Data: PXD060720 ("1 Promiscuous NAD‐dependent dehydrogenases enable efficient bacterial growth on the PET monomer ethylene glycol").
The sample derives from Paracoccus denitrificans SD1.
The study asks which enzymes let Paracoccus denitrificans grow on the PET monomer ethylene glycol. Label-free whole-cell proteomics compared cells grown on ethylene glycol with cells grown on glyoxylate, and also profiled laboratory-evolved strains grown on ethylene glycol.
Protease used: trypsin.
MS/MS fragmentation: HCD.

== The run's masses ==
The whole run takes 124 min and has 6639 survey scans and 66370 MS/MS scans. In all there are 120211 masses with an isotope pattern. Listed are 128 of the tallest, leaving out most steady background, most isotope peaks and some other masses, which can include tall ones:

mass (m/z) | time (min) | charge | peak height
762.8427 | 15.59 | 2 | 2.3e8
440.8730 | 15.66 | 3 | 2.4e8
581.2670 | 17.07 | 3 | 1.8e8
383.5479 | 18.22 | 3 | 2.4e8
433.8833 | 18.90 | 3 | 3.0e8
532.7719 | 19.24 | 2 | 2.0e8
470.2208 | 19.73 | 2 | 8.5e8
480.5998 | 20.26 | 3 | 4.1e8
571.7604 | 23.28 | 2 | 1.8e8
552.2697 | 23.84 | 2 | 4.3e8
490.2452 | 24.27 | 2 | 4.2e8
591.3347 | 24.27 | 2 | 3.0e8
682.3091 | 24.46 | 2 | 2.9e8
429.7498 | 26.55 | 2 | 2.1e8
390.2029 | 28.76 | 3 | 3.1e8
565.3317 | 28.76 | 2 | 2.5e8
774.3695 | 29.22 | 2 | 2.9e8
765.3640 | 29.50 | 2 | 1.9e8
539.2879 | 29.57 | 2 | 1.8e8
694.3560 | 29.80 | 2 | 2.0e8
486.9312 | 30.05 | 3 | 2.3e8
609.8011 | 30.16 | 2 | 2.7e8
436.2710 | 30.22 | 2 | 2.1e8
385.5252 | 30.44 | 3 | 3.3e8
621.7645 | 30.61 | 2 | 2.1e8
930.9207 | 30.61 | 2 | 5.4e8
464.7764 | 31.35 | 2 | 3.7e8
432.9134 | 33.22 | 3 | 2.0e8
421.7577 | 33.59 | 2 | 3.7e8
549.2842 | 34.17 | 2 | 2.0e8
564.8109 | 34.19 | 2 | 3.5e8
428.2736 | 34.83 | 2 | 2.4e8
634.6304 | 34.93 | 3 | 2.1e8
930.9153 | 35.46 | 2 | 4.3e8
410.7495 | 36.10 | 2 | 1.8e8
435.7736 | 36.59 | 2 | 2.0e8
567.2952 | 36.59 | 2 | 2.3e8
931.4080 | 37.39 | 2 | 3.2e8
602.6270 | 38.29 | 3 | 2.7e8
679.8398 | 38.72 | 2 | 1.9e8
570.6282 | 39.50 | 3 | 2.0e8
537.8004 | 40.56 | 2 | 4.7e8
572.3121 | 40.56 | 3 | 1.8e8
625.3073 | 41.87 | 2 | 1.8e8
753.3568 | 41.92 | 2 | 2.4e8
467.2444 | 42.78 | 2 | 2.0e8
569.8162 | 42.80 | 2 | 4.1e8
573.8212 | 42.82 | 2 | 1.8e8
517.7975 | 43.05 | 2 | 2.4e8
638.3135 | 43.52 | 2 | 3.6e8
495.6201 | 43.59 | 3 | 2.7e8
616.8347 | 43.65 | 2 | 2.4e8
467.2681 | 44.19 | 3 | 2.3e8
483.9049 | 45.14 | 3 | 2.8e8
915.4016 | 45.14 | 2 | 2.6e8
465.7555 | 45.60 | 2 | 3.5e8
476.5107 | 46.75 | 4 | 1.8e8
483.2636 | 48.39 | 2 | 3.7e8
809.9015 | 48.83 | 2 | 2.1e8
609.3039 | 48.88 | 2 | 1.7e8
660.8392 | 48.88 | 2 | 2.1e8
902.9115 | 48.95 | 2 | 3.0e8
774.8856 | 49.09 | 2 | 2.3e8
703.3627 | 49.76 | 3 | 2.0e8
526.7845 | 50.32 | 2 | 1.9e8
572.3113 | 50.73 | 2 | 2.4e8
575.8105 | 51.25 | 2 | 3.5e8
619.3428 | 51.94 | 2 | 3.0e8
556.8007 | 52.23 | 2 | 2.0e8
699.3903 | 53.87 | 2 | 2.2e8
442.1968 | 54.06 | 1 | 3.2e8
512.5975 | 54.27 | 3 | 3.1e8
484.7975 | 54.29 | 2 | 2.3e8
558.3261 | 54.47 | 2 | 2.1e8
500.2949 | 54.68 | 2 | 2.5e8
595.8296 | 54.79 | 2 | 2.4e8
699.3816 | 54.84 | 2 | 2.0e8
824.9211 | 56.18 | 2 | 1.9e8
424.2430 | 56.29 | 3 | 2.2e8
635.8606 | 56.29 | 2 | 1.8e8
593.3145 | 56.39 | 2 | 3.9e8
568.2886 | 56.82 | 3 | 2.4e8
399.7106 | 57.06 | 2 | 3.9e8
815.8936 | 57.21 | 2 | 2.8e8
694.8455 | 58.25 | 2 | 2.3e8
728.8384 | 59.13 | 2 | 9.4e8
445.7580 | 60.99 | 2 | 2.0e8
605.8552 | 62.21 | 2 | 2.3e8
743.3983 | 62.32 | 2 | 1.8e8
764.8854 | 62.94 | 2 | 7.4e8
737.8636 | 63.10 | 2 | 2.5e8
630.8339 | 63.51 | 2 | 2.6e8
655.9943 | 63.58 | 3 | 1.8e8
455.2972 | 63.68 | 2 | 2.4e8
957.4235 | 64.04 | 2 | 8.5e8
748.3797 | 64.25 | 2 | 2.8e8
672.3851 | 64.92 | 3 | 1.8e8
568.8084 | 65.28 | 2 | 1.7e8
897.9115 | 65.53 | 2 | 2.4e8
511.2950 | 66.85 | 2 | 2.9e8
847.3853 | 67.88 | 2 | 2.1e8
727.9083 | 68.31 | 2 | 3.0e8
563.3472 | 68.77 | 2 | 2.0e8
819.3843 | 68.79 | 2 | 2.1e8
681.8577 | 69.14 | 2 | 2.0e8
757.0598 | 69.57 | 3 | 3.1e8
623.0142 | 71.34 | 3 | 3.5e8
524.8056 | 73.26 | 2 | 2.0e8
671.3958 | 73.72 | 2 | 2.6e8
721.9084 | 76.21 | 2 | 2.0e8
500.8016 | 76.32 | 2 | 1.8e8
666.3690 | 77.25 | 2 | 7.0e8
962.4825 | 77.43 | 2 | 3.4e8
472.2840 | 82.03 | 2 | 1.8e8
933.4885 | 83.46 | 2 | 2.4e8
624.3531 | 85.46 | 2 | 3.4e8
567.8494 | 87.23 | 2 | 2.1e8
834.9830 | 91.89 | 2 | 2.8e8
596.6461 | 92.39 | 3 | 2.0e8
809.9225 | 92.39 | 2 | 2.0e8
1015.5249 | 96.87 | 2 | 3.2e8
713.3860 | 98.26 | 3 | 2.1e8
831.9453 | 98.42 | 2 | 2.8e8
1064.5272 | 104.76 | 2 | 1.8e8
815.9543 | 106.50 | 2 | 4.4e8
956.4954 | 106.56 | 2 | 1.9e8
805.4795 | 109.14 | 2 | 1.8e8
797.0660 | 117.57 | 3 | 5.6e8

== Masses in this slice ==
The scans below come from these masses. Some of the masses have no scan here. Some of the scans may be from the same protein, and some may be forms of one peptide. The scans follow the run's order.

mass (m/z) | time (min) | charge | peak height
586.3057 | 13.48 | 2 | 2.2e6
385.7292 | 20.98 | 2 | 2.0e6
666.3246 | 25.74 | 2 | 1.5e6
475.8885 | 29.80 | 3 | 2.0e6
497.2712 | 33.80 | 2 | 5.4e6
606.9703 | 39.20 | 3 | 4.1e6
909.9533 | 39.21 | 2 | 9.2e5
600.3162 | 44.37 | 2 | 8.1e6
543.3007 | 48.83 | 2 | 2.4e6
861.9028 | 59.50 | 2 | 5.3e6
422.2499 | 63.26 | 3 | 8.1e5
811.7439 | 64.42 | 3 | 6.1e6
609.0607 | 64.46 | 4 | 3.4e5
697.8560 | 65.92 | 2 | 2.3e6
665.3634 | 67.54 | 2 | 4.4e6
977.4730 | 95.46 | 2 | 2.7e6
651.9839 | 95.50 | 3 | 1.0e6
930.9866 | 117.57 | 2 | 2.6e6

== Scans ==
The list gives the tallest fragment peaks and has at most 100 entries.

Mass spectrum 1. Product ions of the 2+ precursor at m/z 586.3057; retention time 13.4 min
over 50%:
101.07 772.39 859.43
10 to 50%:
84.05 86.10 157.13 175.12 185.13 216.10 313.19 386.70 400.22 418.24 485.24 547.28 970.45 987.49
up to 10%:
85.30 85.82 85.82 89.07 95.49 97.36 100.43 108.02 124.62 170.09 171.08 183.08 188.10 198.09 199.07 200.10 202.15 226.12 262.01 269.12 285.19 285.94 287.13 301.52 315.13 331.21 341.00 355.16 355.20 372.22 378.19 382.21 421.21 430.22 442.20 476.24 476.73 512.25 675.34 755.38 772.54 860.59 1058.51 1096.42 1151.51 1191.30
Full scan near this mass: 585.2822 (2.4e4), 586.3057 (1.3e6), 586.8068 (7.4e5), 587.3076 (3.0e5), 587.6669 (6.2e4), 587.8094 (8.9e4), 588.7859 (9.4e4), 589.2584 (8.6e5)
Marked peaks:
  175.12 y1
  331.21 y3
  418.24 y4
  547.28 y5
  675.34 y6
  772.39 y7
  386.70 y7++
  859.43 y8
  430.22 y8++
  987.49 y9
  1058.51 y10
  185.13 b2
  313.19 b3
  400.22 b4
  378.19 y7-NH3++
  421.21 y8-H2O++
  970.45 y9-NH3
  485.24 y9-H2O++
  382.21 b4-H2O
  157.13 a2
  285.19 a3
  188.10 internal-QS-CO
  198.09 internal-QS-H2O
  200.10 internal-AQ
  216.10 internal-QS
  226.12 internal-PQ
  269.12 internal-AQS-H2O
  287.13 internal-AQS
  355.16 internal-PQE
  442.20 internal-SPQE
  84.05 imm. E-H2O
  86.10 imm. L/I
  101.07 imm. Q
Suggested sequence: LAQSPQESGVR
P(correct): 99%
Could also be: -

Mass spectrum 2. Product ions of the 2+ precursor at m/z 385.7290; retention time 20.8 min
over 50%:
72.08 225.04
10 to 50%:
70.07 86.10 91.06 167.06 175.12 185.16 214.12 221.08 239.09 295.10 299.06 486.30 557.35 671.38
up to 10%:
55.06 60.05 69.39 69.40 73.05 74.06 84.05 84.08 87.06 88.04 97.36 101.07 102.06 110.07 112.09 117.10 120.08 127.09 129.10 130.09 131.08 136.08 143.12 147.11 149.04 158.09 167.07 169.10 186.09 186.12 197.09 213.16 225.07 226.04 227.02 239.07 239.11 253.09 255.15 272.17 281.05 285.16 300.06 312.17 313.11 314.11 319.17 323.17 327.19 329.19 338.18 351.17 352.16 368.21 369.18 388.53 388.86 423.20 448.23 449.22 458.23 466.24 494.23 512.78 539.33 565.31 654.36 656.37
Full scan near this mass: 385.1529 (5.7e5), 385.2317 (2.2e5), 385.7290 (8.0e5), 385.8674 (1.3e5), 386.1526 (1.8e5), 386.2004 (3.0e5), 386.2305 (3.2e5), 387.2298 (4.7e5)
Marked peaks:
  175.12 y1
  272.17 y2
  486.30 y4
  557.35 y5
  671.38 y6
  214.12 b2
  285.16 b3
  158.09 y1-NH3
  255.15 y2-NH3
  539.33 y5-H2O
  654.36 y6-NH3
  327.19 y6-H2O++
  197.09 b2-NH3
  369.18 b4-NH3
  186.12 a2
  186.09 internal-NA
  70.07 imm. P
  72.08 imm. V
  74.06 imm. T
  86.10 imm. L/I
  87.06 imm. N
  112.09 imm. R-NH3
Suggested sequence: VNATLPR
P(correct): 99%
Could also be: -

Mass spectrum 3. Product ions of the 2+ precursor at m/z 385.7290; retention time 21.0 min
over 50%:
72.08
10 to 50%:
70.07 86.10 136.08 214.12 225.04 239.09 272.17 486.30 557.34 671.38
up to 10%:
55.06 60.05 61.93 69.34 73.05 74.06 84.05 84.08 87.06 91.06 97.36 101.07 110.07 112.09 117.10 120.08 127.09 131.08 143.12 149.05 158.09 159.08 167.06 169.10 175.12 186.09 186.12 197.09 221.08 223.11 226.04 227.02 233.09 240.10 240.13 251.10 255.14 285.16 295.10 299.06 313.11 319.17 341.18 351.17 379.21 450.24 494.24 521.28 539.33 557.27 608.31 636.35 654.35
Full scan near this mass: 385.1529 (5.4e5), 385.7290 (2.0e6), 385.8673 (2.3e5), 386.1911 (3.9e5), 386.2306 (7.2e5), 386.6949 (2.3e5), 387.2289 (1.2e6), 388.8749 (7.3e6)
Same precursor as scan 2 and at about the same time. The peaks in common include scan 2's b2, b3, y1, y2, y4, y5 and y6.
Marked peaks:
  175.12 y1
  272.17 y2
  486.30 y4
  557.34 y5
  671.38 y6
  214.12 b2
  285.16 b3
  158.09 y1-NH3
  255.14 y2-NH3
  539.33 y5-H2O
  654.35 y6-NH3
  197.09 b2-NH3
  186.12 a2
  186.09 internal-NA
  70.07 imm. P
  72.08 imm. V
  74.06 imm. T
  86.10 imm. L/I
  87.06 imm. N
  112.09 imm. R-NH3
Suggested sequence: VNATLPR
P(correct): 99%
Could also be: -
Likely interfering peptide: YSAAGFR [z=2] - b2 251.10, y3 379.21, y4 450.24, y5 521.28, y6 608.31

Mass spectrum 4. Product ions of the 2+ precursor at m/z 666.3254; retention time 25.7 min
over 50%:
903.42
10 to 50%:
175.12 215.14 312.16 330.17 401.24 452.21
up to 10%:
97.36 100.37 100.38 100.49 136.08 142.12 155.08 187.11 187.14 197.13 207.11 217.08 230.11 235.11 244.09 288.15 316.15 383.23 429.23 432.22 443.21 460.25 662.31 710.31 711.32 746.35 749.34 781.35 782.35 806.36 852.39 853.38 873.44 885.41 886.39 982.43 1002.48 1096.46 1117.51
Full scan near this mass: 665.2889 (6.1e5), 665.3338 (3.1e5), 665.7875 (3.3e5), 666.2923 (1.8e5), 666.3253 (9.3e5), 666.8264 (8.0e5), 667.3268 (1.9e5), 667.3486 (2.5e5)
Marked peaks:
  175.12 y1
  460.25 y4
  662.31 y6
  749.34 y7
  806.36 y8
  903.42 y9
  452.21 y9++
  1002.48 y10
  1117.51 y11
  215.14 b2
  330.17 b3
  429.23 b4
  885.41 y9-H2O
  886.39 y9-NH3
  443.21 y9-H2O++
  197.13 b2-H2O
  312.16 b3-H2O
  187.14 a2
  401.24 a4
  155.08 internal-PG
  217.08 internal-TD
  316.15 internal-TDV
Suggested sequence: LTDVPGSSDAVDR
P(correct): 99%
Could also be: -

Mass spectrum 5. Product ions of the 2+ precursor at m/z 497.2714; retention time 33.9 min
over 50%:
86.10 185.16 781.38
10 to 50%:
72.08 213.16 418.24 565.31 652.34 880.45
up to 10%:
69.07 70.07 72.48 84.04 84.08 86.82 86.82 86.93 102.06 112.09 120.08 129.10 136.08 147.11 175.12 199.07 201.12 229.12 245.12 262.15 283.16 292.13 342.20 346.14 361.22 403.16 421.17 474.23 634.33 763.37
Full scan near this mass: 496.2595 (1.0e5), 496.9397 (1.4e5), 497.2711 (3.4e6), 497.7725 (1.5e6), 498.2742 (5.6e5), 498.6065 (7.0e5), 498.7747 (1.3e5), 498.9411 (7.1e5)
Marked peaks:
  175.12 y1
  262.15 y2
  361.22 y3
  418.24 y4
  565.31 y5
  283.16 y5++
  652.34 y6
  781.38 y7
  880.45 y8
  213.16 b2
  342.20 b3
  245.12 y2-NH3
  634.33 y6-H2O
  763.37 y7-H2O
  185.16 a2
  201.12 internal-VE-CO
  229.12 internal-VE
  292.13 internal-SFG
  421.17 internal-ESFG
  72.08 imm. V
  84.04 imm. E-H2O
  86.10 imm. L/I
  102.06 imm. E
  112.09 imm. R-NH3
  120.08 imm. F
Suggested sequence: IVESFGVSR
P(correct): 99%
Could also be: -

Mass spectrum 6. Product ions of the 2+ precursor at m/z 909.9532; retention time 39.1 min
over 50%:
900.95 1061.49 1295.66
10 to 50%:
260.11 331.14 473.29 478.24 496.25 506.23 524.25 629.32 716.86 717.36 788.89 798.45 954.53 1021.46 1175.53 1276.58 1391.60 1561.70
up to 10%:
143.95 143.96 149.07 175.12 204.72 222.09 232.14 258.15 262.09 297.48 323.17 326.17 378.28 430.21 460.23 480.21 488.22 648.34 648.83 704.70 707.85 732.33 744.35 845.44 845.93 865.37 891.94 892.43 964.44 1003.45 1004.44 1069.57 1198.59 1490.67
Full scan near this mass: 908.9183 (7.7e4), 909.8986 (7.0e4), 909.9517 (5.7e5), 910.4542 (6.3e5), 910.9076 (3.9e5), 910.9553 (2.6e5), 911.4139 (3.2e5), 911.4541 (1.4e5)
Marked peaks:
  175.12 y1
  232.14 y2
  473.29 y5
  798.45 y8
  954.53 y10
  1069.57 y11
  1198.59 y12
  1295.66 y13
  648.34 y13++
  716.86 y14++
  788.89 y16++
  845.44 y17++
  524.25 b5
  865.37 b8
  1021.46 b10
  707.85 y14-H2O++
  506.23 b5-H2O
  732.33 b7-H2O
  1003.45 b10-H2O
  496.25 a5
  900.95 p-H2O++
  258.15 internal-IGS
  326.17 internal-PVE
  717.36 y14++ isotope
Suggested sequence: EIGSHPEDGVPVEAGIGR
P(correct): 99%
Could also be: -

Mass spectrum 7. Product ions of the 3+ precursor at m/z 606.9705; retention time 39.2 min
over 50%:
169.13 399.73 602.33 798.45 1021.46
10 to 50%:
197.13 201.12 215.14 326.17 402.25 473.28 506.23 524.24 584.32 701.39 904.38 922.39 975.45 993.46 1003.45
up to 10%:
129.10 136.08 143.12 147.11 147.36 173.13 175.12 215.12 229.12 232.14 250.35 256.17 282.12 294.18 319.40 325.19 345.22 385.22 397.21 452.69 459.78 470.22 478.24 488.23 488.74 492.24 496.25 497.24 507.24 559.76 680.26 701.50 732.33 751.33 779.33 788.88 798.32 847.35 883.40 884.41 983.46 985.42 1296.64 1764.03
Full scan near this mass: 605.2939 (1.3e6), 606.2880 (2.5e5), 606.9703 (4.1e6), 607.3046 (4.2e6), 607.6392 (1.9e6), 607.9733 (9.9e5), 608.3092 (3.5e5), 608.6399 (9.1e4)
The same neutral mass as scan 6, in a different charge state and at about the same time. Recurring here: scan 6's b5, b10, y1, y2, y5 and y8.
Marked peaks:
  175.12 y1
  232.14 y2
  345.22 y3
  402.25 y4
  473.28 y5
  602.33 y6
  701.39 y7
  798.45 y8
  399.73 y8++
  524.24 b5
  922.39 b9
  1021.46 b10
  559.76 b11++
  385.22 y4-NH3
  584.32 y6-H2O
  506.23 b5-H2O
  732.33 b7-H2O
  847.35 b8-H2O
  904.38 b9-H2O
  452.69 b9-H2O++
  1003.45 b10-H2O
  215.14 a2
  496.25 a5
  993.46 a10
  169.13 internal-VP-CO
  197.13 internal-VP
  201.12 internal-VE-CO
  229.12 internal-VE
  282.12 internal-GSH
  326.17 internal-PVE
  397.21 internal-PVEA
Suggested sequence: EIGSHPEDGVPVEAGIGR
P(correct): 99%
Could also be: -

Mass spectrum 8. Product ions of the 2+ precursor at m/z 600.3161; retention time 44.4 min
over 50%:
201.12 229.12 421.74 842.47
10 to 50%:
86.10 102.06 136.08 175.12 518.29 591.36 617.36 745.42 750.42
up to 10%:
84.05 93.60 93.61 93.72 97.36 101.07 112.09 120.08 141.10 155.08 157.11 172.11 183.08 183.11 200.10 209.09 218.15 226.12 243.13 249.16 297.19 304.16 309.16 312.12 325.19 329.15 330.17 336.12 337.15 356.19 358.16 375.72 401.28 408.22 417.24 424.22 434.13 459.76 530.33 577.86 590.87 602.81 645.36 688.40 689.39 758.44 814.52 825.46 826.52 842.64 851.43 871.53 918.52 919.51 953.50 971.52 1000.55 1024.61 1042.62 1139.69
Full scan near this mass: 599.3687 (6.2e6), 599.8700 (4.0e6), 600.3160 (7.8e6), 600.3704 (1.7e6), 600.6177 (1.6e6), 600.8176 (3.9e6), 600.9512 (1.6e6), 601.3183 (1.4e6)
Marked peaks:
  175.12 y1
  304.16 y2
  417.24 y3
  518.29 y4
  617.36 y5
  688.40 y6
  745.42 y7
  842.47 y8
  421.74 y8++
  971.52 y9
  229.12 b2
  358.16 b3
  157.11 y1-H2O
  953.50 y9-H2O
  201.12 a2
  330.17 a3
  155.08 internal-PG
  226.12 internal-PGA
  243.13 internal-LE
  325.19 internal-PGAV
  84.05 imm. E-H2O
  86.10 imm. L/I
  102.06 imm. E
  112.09 imm. R-NH3
Suggested sequence: DLEPGAVTLER
P(correct): 99%
Could also be: -
Likely interfering peptide: QAELIDAQLAK [z=2] - b2 200.10, y2 218.15, b3 329.15, y6 645.36, y7 758.44, y8 871.53

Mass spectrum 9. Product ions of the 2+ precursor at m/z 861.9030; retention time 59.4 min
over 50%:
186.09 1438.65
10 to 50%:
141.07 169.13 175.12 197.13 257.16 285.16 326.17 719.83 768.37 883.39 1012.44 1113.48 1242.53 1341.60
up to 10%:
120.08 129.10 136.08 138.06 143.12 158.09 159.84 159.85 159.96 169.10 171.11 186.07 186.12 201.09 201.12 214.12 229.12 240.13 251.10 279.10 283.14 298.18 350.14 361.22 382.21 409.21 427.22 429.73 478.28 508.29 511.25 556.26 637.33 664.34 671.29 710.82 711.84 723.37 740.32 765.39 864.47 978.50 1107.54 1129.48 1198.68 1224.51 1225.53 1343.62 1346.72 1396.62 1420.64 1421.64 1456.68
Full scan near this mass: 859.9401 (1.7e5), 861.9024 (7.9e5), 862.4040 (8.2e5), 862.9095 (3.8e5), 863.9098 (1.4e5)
Marked peaks:
  175.12 y1
  361.22 y3
  508.29 y4
  637.33 y5
  768.37 y6
  883.39 y7
  1012.44 y8
  1113.48 y9
  1242.53 y10
  1341.60 y11
  1438.65 y12
  719.83 y12++
  186.09 b3
  285.16 b4
  382.21 b5
  257.16 y2-NH3
  1224.51 y10-H2O
  1420.64 y12-H2O
  1421.64 y12-NH3
  710.82 y12-H2O++
  158.09 a3
  143.12 internal-AV-CO
  169.13 internal-VP-CO
  171.11 internal-AV
  197.13 internal-VP
  201.12 internal-VE-CO
  229.12 internal-VE
  326.17 internal-PVE
  427.22 internal-PVET
  556.26 internal-PVETE
  671.29 internal-PVETED
  120.08 imm. F
Suggested sequence: GGAVPVETEDMEFSVR
P(correct): 99%
Could also be: -

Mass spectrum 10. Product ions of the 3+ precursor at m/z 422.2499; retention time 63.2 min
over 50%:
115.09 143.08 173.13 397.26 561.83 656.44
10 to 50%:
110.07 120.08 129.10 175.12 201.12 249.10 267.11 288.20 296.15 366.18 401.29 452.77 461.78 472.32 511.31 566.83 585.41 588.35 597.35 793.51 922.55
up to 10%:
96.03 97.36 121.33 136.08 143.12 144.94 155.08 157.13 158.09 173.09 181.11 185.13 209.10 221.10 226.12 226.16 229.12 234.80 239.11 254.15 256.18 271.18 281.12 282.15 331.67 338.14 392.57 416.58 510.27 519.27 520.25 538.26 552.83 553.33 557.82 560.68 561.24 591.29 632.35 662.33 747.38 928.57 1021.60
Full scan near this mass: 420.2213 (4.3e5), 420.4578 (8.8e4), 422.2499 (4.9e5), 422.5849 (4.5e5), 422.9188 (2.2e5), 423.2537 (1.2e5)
Marked peaks:
  175.12 y1
  288.20 y2
  401.29 y3
  472.32 y4
  585.41 y5
  656.44 y6
  793.51 y7
  397.26 y7++
  922.55 y8
  461.78 y8++
  1021.60 y9
  511.31 y9++
  561.83 y10++
  597.35 y11++
  143.08 b2
  158.09 y1-NH3
  271.18 y2-NH3
  452.77 y8-H2O++
  552.83 y10-H2O++
  588.35 y11-H2O++
  226.12 b3-H2O
  591.29 b6-H2O
  296.15 b6-H2O++
  662.33 b7-H2O
  331.67 b7-H2O++
  115.09 a2
  416.58 p-NH3+++
  155.08 internal-AT-H2O
  157.13 internal-AL-CO
  173.09 internal-AT
  173.13 internal-TV-CO
  181.11 internal-HA-CO
  185.13 internal-AL
  201.12 internal-TV
  209.10 internal-HA
  229.12 internal-VE
  239.11 internal-EH-CO
  249.10 internal-EH-H2O
  267.11 internal-EH
  338.14 internal-EHA
  366.18 internal-VEH
  110.07 imm. H
  553.33 y10-H2O++ isotope
Suggested sequence: AATVEHALALLR
P(correct): 99%
Could also be: -

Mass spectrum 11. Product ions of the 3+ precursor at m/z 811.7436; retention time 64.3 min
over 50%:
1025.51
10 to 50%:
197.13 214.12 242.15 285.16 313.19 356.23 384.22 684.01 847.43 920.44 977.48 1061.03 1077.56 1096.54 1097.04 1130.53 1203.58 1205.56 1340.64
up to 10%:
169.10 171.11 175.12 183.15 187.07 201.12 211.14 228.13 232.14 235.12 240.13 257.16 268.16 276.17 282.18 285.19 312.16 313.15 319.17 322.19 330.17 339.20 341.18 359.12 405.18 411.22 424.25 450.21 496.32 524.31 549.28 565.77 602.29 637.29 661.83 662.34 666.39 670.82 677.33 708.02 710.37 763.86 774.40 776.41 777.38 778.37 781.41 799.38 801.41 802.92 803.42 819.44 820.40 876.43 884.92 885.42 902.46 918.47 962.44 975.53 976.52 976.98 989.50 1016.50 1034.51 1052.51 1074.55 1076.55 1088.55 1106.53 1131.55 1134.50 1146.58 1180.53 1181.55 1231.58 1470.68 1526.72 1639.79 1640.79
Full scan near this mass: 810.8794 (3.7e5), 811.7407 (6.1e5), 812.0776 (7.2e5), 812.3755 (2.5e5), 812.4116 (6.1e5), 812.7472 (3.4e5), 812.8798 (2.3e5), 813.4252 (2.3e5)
Marked peaks:
  175.12 y1
  232.14 y2
  319.17 y3
  450.21 y4
  549.28 y5
  677.33 y6
  776.41 y7
  977.48 y10
  1106.53 y11
  1203.58 y12
  602.29 y12++
  1340.64 y13
  670.82 y13++
  1526.72 y15
  763.86 y15++
  1639.79 y16
  820.40 y16++
  884.92 y17++
  920.44 y18++
  976.98 y19++
  1025.51 y20++
  1061.03 y21++
  1096.54 y22++
  242.15 b3
  313.19 b4
  384.22 b5
  330.17 y6-H2O++
  902.46 y9-H2O
  661.83 y13-H2O++
  1016.50 y20-H2O++
  1052.51 y21-NH3++
  285.19 a4
  356.23 a5
  169.10 internal-AP
  171.11 internal-AV
  183.15 internal-PL-CO
  187.07 internal-GE
  211.14 internal-PL
  228.13 internal-VQ
  235.12 internal-HP
  240.13 internal-AAP
  282.18 internal-APL
  339.20 internal-VAAP
  411.22 internal-PLAE
  524.31 internal-PLAEL
  885.42 y17++ isotope
  1097.04 y22++ isotope
Suggested sequence: AAVAAPLAELGEHPEGGSVQVMSGR
P(correct): 99%
Could also be: -
Likely interfering peptide: AASYTPAYGFSADFR [z=2] - y2 322.19, y7 799.38, y8 962.44, y10 1130.53, y11 1231.58

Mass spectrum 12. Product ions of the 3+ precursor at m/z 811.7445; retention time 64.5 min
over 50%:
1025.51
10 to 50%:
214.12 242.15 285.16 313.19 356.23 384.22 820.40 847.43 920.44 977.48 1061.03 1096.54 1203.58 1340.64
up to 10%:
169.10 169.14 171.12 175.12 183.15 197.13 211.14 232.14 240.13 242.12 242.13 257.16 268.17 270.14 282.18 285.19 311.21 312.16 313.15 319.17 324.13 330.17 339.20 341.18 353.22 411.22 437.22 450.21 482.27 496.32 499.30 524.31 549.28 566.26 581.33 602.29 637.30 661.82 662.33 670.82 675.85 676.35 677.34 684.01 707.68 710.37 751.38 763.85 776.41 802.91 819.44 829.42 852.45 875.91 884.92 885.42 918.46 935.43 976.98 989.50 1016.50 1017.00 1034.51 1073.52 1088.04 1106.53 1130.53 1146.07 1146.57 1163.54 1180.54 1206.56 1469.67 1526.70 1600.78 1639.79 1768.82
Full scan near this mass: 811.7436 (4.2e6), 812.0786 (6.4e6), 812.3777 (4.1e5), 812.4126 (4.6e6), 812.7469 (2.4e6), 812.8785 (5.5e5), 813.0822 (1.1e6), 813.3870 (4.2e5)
The same precursor as scan 11 and at about the same time. The peaks in common include scan 11's y16, y16++, y17++, y18++, y19++, y20++, y21++ and y22++.
Marked peaks:
  175.12 y1
  232.14 y2
  319.17 y3
  450.21 y4
  549.28 y5
  677.34 y6
  776.41 y7
  977.48 y10
  1106.53 y11
  1203.58 y12
  602.29 y12++
  1340.64 y13
  670.82 y13++
  1469.67 y14
  1526.70 y15
  763.85 y15++
  1639.79 y16
  820.40 y16++
  1768.82 y17
  884.92 y17++
  920.44 y18++
  976.98 y19++
  1025.51 y20++
  1061.03 y21++
  1096.54 y22++
  1146.07 y23++
  242.15 b3
  313.19 b4
  384.22 b5
  829.42 b18++
  330.17 y6-H2O++
  661.82 y13-H2O++
  875.91 y17-H2O++
  1016.50 y20-H2O++
  1017.00 y20-NH3++
  356.23 a5
  211.14 internal-PL
  240.13 internal-AAP
  282.18 internal-APL
  339.20 internal-VAAP
  353.22 internal-AAPL
  411.22 internal-PLAE
  524.31 internal-PLAEL
  581.33 internal-PLAELG
  662.33 y13-H2O++ isotope
  885.42 y17++ isotope
  1146.57 y23++ isotope
Suggested sequence: AAVAAPLAELGEHPEGGSVQVMSGR
P(correct): 99%
Could also be: -

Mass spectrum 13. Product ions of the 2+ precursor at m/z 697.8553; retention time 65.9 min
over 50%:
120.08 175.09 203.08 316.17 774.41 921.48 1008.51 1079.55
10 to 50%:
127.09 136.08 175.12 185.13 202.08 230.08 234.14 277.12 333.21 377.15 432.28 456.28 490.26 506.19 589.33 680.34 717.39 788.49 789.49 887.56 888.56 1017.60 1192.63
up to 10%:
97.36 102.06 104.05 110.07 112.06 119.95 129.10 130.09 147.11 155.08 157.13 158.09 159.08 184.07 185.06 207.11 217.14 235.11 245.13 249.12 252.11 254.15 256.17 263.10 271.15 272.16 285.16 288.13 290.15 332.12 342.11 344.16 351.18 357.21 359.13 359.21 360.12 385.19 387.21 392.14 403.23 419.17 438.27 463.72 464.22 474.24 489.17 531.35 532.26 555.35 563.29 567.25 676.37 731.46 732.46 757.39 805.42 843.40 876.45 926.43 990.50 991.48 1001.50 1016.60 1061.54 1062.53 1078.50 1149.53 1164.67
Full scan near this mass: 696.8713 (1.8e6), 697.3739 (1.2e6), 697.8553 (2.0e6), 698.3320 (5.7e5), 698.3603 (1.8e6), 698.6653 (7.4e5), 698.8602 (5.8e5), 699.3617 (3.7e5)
Marked peaks:
  175.12 y1
  290.15 y2
  403.23 y3
  490.26 y4
  589.33 y5
  717.39 y6
  774.41 y7
  921.48 y8
  1008.51 y9
  1079.55 y10
  1192.63 y11
  203.08 b2
  316.17 b3
  387.21 b4
  474.24 b5
  158.09 y1-NH3
  757.39 y7-NH3
  990.50 y9-H2O
  991.48 y9-NH3
  1061.54 y10-H2O
  1062.53 y10-NH3
  175.09 a2
  359.21 a4
  157.13 internal-LA-CO
  159.08 internal-AS
  185.13 internal-LA
  207.11 internal-SF-CO
  217.14 internal-ML-CO
  235.11 internal-SF
  245.13 internal-ML
  254.15 internal-LAS-H2O
  272.16 internal-LAS
  285.16 internal-GQV
  104.05 imm. M
  120.08 imm. F
Suggested sequence: AMLASFGQVSIDR
P(correct): 99%
Could also be: -
Likely interfering peptide: NDFEVGSIVVVSK [z=2] - y1 147.11, b2 230.08, y2 234.14, y3 333.21, b3 377.15, y4 432.28, b4 506.19, y5 531.35, y7 731.46, y8 788.49, y9 887.56, y10 1016.60

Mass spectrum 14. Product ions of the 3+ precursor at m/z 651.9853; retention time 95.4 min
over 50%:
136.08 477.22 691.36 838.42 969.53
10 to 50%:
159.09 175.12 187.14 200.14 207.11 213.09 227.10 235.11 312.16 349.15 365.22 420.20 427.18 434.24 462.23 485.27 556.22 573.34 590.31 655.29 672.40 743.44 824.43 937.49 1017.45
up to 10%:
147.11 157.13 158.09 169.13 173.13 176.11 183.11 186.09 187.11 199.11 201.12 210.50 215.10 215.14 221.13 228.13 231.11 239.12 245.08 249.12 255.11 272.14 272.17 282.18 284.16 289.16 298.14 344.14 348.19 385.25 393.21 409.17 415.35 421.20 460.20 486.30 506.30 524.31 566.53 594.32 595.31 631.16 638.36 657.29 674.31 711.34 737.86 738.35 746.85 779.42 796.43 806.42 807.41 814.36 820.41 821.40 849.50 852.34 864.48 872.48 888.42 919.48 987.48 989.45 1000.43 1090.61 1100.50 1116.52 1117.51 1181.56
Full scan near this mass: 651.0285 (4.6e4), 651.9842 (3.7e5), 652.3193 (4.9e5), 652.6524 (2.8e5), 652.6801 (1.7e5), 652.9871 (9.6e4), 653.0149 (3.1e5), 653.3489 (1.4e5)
Marked peaks:
  175.12 y1
  289.16 y2
  420.20 y3
  477.22 y4
  590.31 y5
  691.36 y6
  838.42 y7
  937.49 y8
  1181.56 y10
  746.85 y13++
  235.11 b2
  349.15 b3
  462.23 b4
  674.31 b6
  888.42 b8
  1017.45 b9
  1116.52 b10
  158.09 y1-NH3
  272.14 y2-NH3
  460.20 y4-NH3
  820.41 y7-H2O
  821.40 y7-NH3
  919.48 y8-H2O
  737.86 y13-H2O++
  738.35 y13-NH3++
  657.29 b6-NH3
  1000.43 b9-NH3
  207.11 a2
  434.24 a4
  186.09 internal-AN
  187.11 internal-DV-CO
  187.14 internal-TI-CO
  200.14 internal-NL-CO
  213.09 internal-PD
  215.10 internal-DV
  215.14 internal-TI
  221.13 internal-FT-CO
  228.13 internal-NL
  231.11 internal-FT-H2O
  245.08 internal-DE
  249.12 internal-FT
  312.16 internal-PDV
  344.14 internal-VDE
  348.19 internal-VFT
  427.18 internal-PDVD
  556.22 internal-PDVDE
  655.29 internal-PDVDEV
  136.08 imm. Y
Suggested sequence: YANLPDVDEVFTIGMNR
P(correct): 99%
Could also be: -

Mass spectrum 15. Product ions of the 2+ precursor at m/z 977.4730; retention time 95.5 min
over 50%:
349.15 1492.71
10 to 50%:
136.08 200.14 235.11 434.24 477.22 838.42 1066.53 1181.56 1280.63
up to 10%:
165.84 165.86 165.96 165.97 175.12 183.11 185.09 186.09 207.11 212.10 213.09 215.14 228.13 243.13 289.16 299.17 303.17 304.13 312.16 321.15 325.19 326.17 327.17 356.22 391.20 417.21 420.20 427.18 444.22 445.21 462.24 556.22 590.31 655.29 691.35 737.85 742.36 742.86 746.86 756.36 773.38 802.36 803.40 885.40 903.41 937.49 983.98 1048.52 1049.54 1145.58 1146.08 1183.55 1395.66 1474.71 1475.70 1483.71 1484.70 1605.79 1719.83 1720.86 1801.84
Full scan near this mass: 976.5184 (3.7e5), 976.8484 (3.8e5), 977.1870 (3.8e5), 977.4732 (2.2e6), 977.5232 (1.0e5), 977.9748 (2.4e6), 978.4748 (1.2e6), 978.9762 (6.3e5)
The same neutral mass as scan 14, in a different charge state and at about the same time. The peaks in common include that scan's y3, y4, y5, y6, y7, y8, y10 and y13++.
Marked peaks:
  175.12 y1
  289.16 y2
  420.20 y3
  477.22 y4
  590.31 y5
  691.35 y6
  838.42 y7
  937.49 y8
  1066.53 y9
  1181.56 y10
  1280.63 y11
  1395.66 y12
  1492.71 y13
  746.86 y13++
  1605.79 y14
  803.40 y14++
  1719.83 y15
  235.11 b2
  349.15 b3
  462.24 b4
  773.38 b7
  1048.52 y9-H2O
  1474.71 y13-H2O
  1475.70 y13-NH3
  737.85 y13-H2O++
  444.22 b4-H2O
  445.21 b4-NH3
  756.36 b7-NH3
  207.11 a2
  321.15 a3
  434.24 a4
  185.09 internal-PD-CO
  186.09 internal-AN
  200.14 internal-NL-CO
  213.09 internal-PD
  215.14 internal-TI
  228.13 internal-NL
  299.17 internal-ANL
  312.16 internal-PDV
  325.19 internal-NLP
  326.17 internal-LPD
  427.18 internal-PDVD
  556.22 internal-PDVDE
  655.29 internal-PDVDEV
  136.08 imm. Y
Suggested sequence: YANLPDVDEVFTIGMNR
P(correct): 99%
Could also be: -

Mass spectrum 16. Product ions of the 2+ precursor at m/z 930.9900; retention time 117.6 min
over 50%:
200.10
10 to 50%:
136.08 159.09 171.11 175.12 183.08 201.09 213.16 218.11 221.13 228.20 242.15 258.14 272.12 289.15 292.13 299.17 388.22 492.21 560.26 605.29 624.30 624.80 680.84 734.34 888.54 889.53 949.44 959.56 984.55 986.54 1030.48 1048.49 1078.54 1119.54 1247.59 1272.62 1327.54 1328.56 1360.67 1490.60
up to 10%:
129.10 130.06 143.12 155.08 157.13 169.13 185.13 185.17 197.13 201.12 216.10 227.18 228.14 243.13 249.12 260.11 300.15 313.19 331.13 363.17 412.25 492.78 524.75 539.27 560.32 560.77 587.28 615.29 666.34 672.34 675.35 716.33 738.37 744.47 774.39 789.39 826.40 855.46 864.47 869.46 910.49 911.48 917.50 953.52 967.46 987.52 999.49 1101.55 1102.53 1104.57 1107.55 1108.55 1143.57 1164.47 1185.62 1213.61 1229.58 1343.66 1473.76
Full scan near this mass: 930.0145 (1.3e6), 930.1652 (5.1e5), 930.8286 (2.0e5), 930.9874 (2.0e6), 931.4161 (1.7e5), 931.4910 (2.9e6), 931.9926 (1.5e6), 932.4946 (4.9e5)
Marked peaks:
  218.11 y2
  289.15 y3
  388.22 y4
  292.13 b3
  363.17 b4
  492.21 b5
  605.29 b6
  734.34 b7
  949.44 b9
  1048.49 b10
  1119.54 b11
  1247.59 b12
  1360.67 b13
  1473.76 b14
  200.10 y2-H2O
  201.09 y2-NH3
  272.12 y3-NH3
  587.28 b6-H2O
  716.33 b7-H2O
  1030.48 b10-H2O
  1229.58 b12-H2O
  1343.66 b13-NH3
  299.17 internal-VAQ
  313.19 internal-AQL
  412.25 internal-VAQL
Suggested sequence: SGFAELENTVAQLIVAQA
P(correct): 99%
Could also be: -
Likely interfering peptide: TGVIYYENDSDVNESR [z=2] - y1 175.12, b3 258.14, b7 826.40, y10 1164.47, y11 1327.54, y12 1490.60

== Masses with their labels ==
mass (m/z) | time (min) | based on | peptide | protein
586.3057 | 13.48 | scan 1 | LAQSPQESGVR | Transcriptional regulator, DeoR family (A1BBT1)
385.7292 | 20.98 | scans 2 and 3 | VNATLPR | topA
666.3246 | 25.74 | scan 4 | LTDVPGSSDAVDR | CinA domain protein (A1B888)
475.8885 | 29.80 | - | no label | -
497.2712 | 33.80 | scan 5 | IVESFGVSR | Transcriptional regulator, DeoR family (A1BBT1)
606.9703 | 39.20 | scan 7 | EIGSHPEDGVPVEAGIGR | topA
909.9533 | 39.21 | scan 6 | EIGSHPEDGVPVEAGIGR | topA
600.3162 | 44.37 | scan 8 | DLEPGAVTLER | topA
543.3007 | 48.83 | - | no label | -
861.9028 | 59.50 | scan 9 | GGAVPVETEDMEFSVR | Transcriptional regulator, DeoR family (A1BBT1)
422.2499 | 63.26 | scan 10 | AATVEHALALLR | CinA domain protein (A1B888)
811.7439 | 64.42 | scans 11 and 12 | AAVAAPLAELGEHPEGGSVQVMSGR | topA
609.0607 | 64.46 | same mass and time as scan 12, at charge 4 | AAVAAPLAELGEHPEGGSVQVMSGR | topA
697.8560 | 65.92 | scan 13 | AMLASFGQVSIDR | Transcriptional regulator, DeoR family (A1BBT1)
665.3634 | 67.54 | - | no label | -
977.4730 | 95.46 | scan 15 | YANLPDVDEVFTIGMNR | topA
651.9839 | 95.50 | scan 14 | YANLPDVDEVFTIGMNR | topA
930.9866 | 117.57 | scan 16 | SGFAELENTVAQLIVAQA | Transcriptional regulator, DeoR family (A1BBT1)

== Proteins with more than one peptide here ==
- Scans 1, 5, 9, 13 and 16: 5 peptides of Transcriptional regulator, DeoR family (Pden_4915, A1BBT1). These scans cover residues 12-33, 54-69, 131-141 and 243-260 of its 260 residues.
- Scans 2, 3, 6, 7, 8, 11, 12, 14 and 15: 5 peptides of DNA topoisomerase 1 (topA, A1AZS7). These scans cover residues 698-715, 726-742, 756-780 and 790-807 of its 851 residues.
- Scans 4 and 10: 2 peptides of CinA domain protein (Pden_3665, A1B888). These scans cover residues 17-29 and 124-135 of its 139 residues.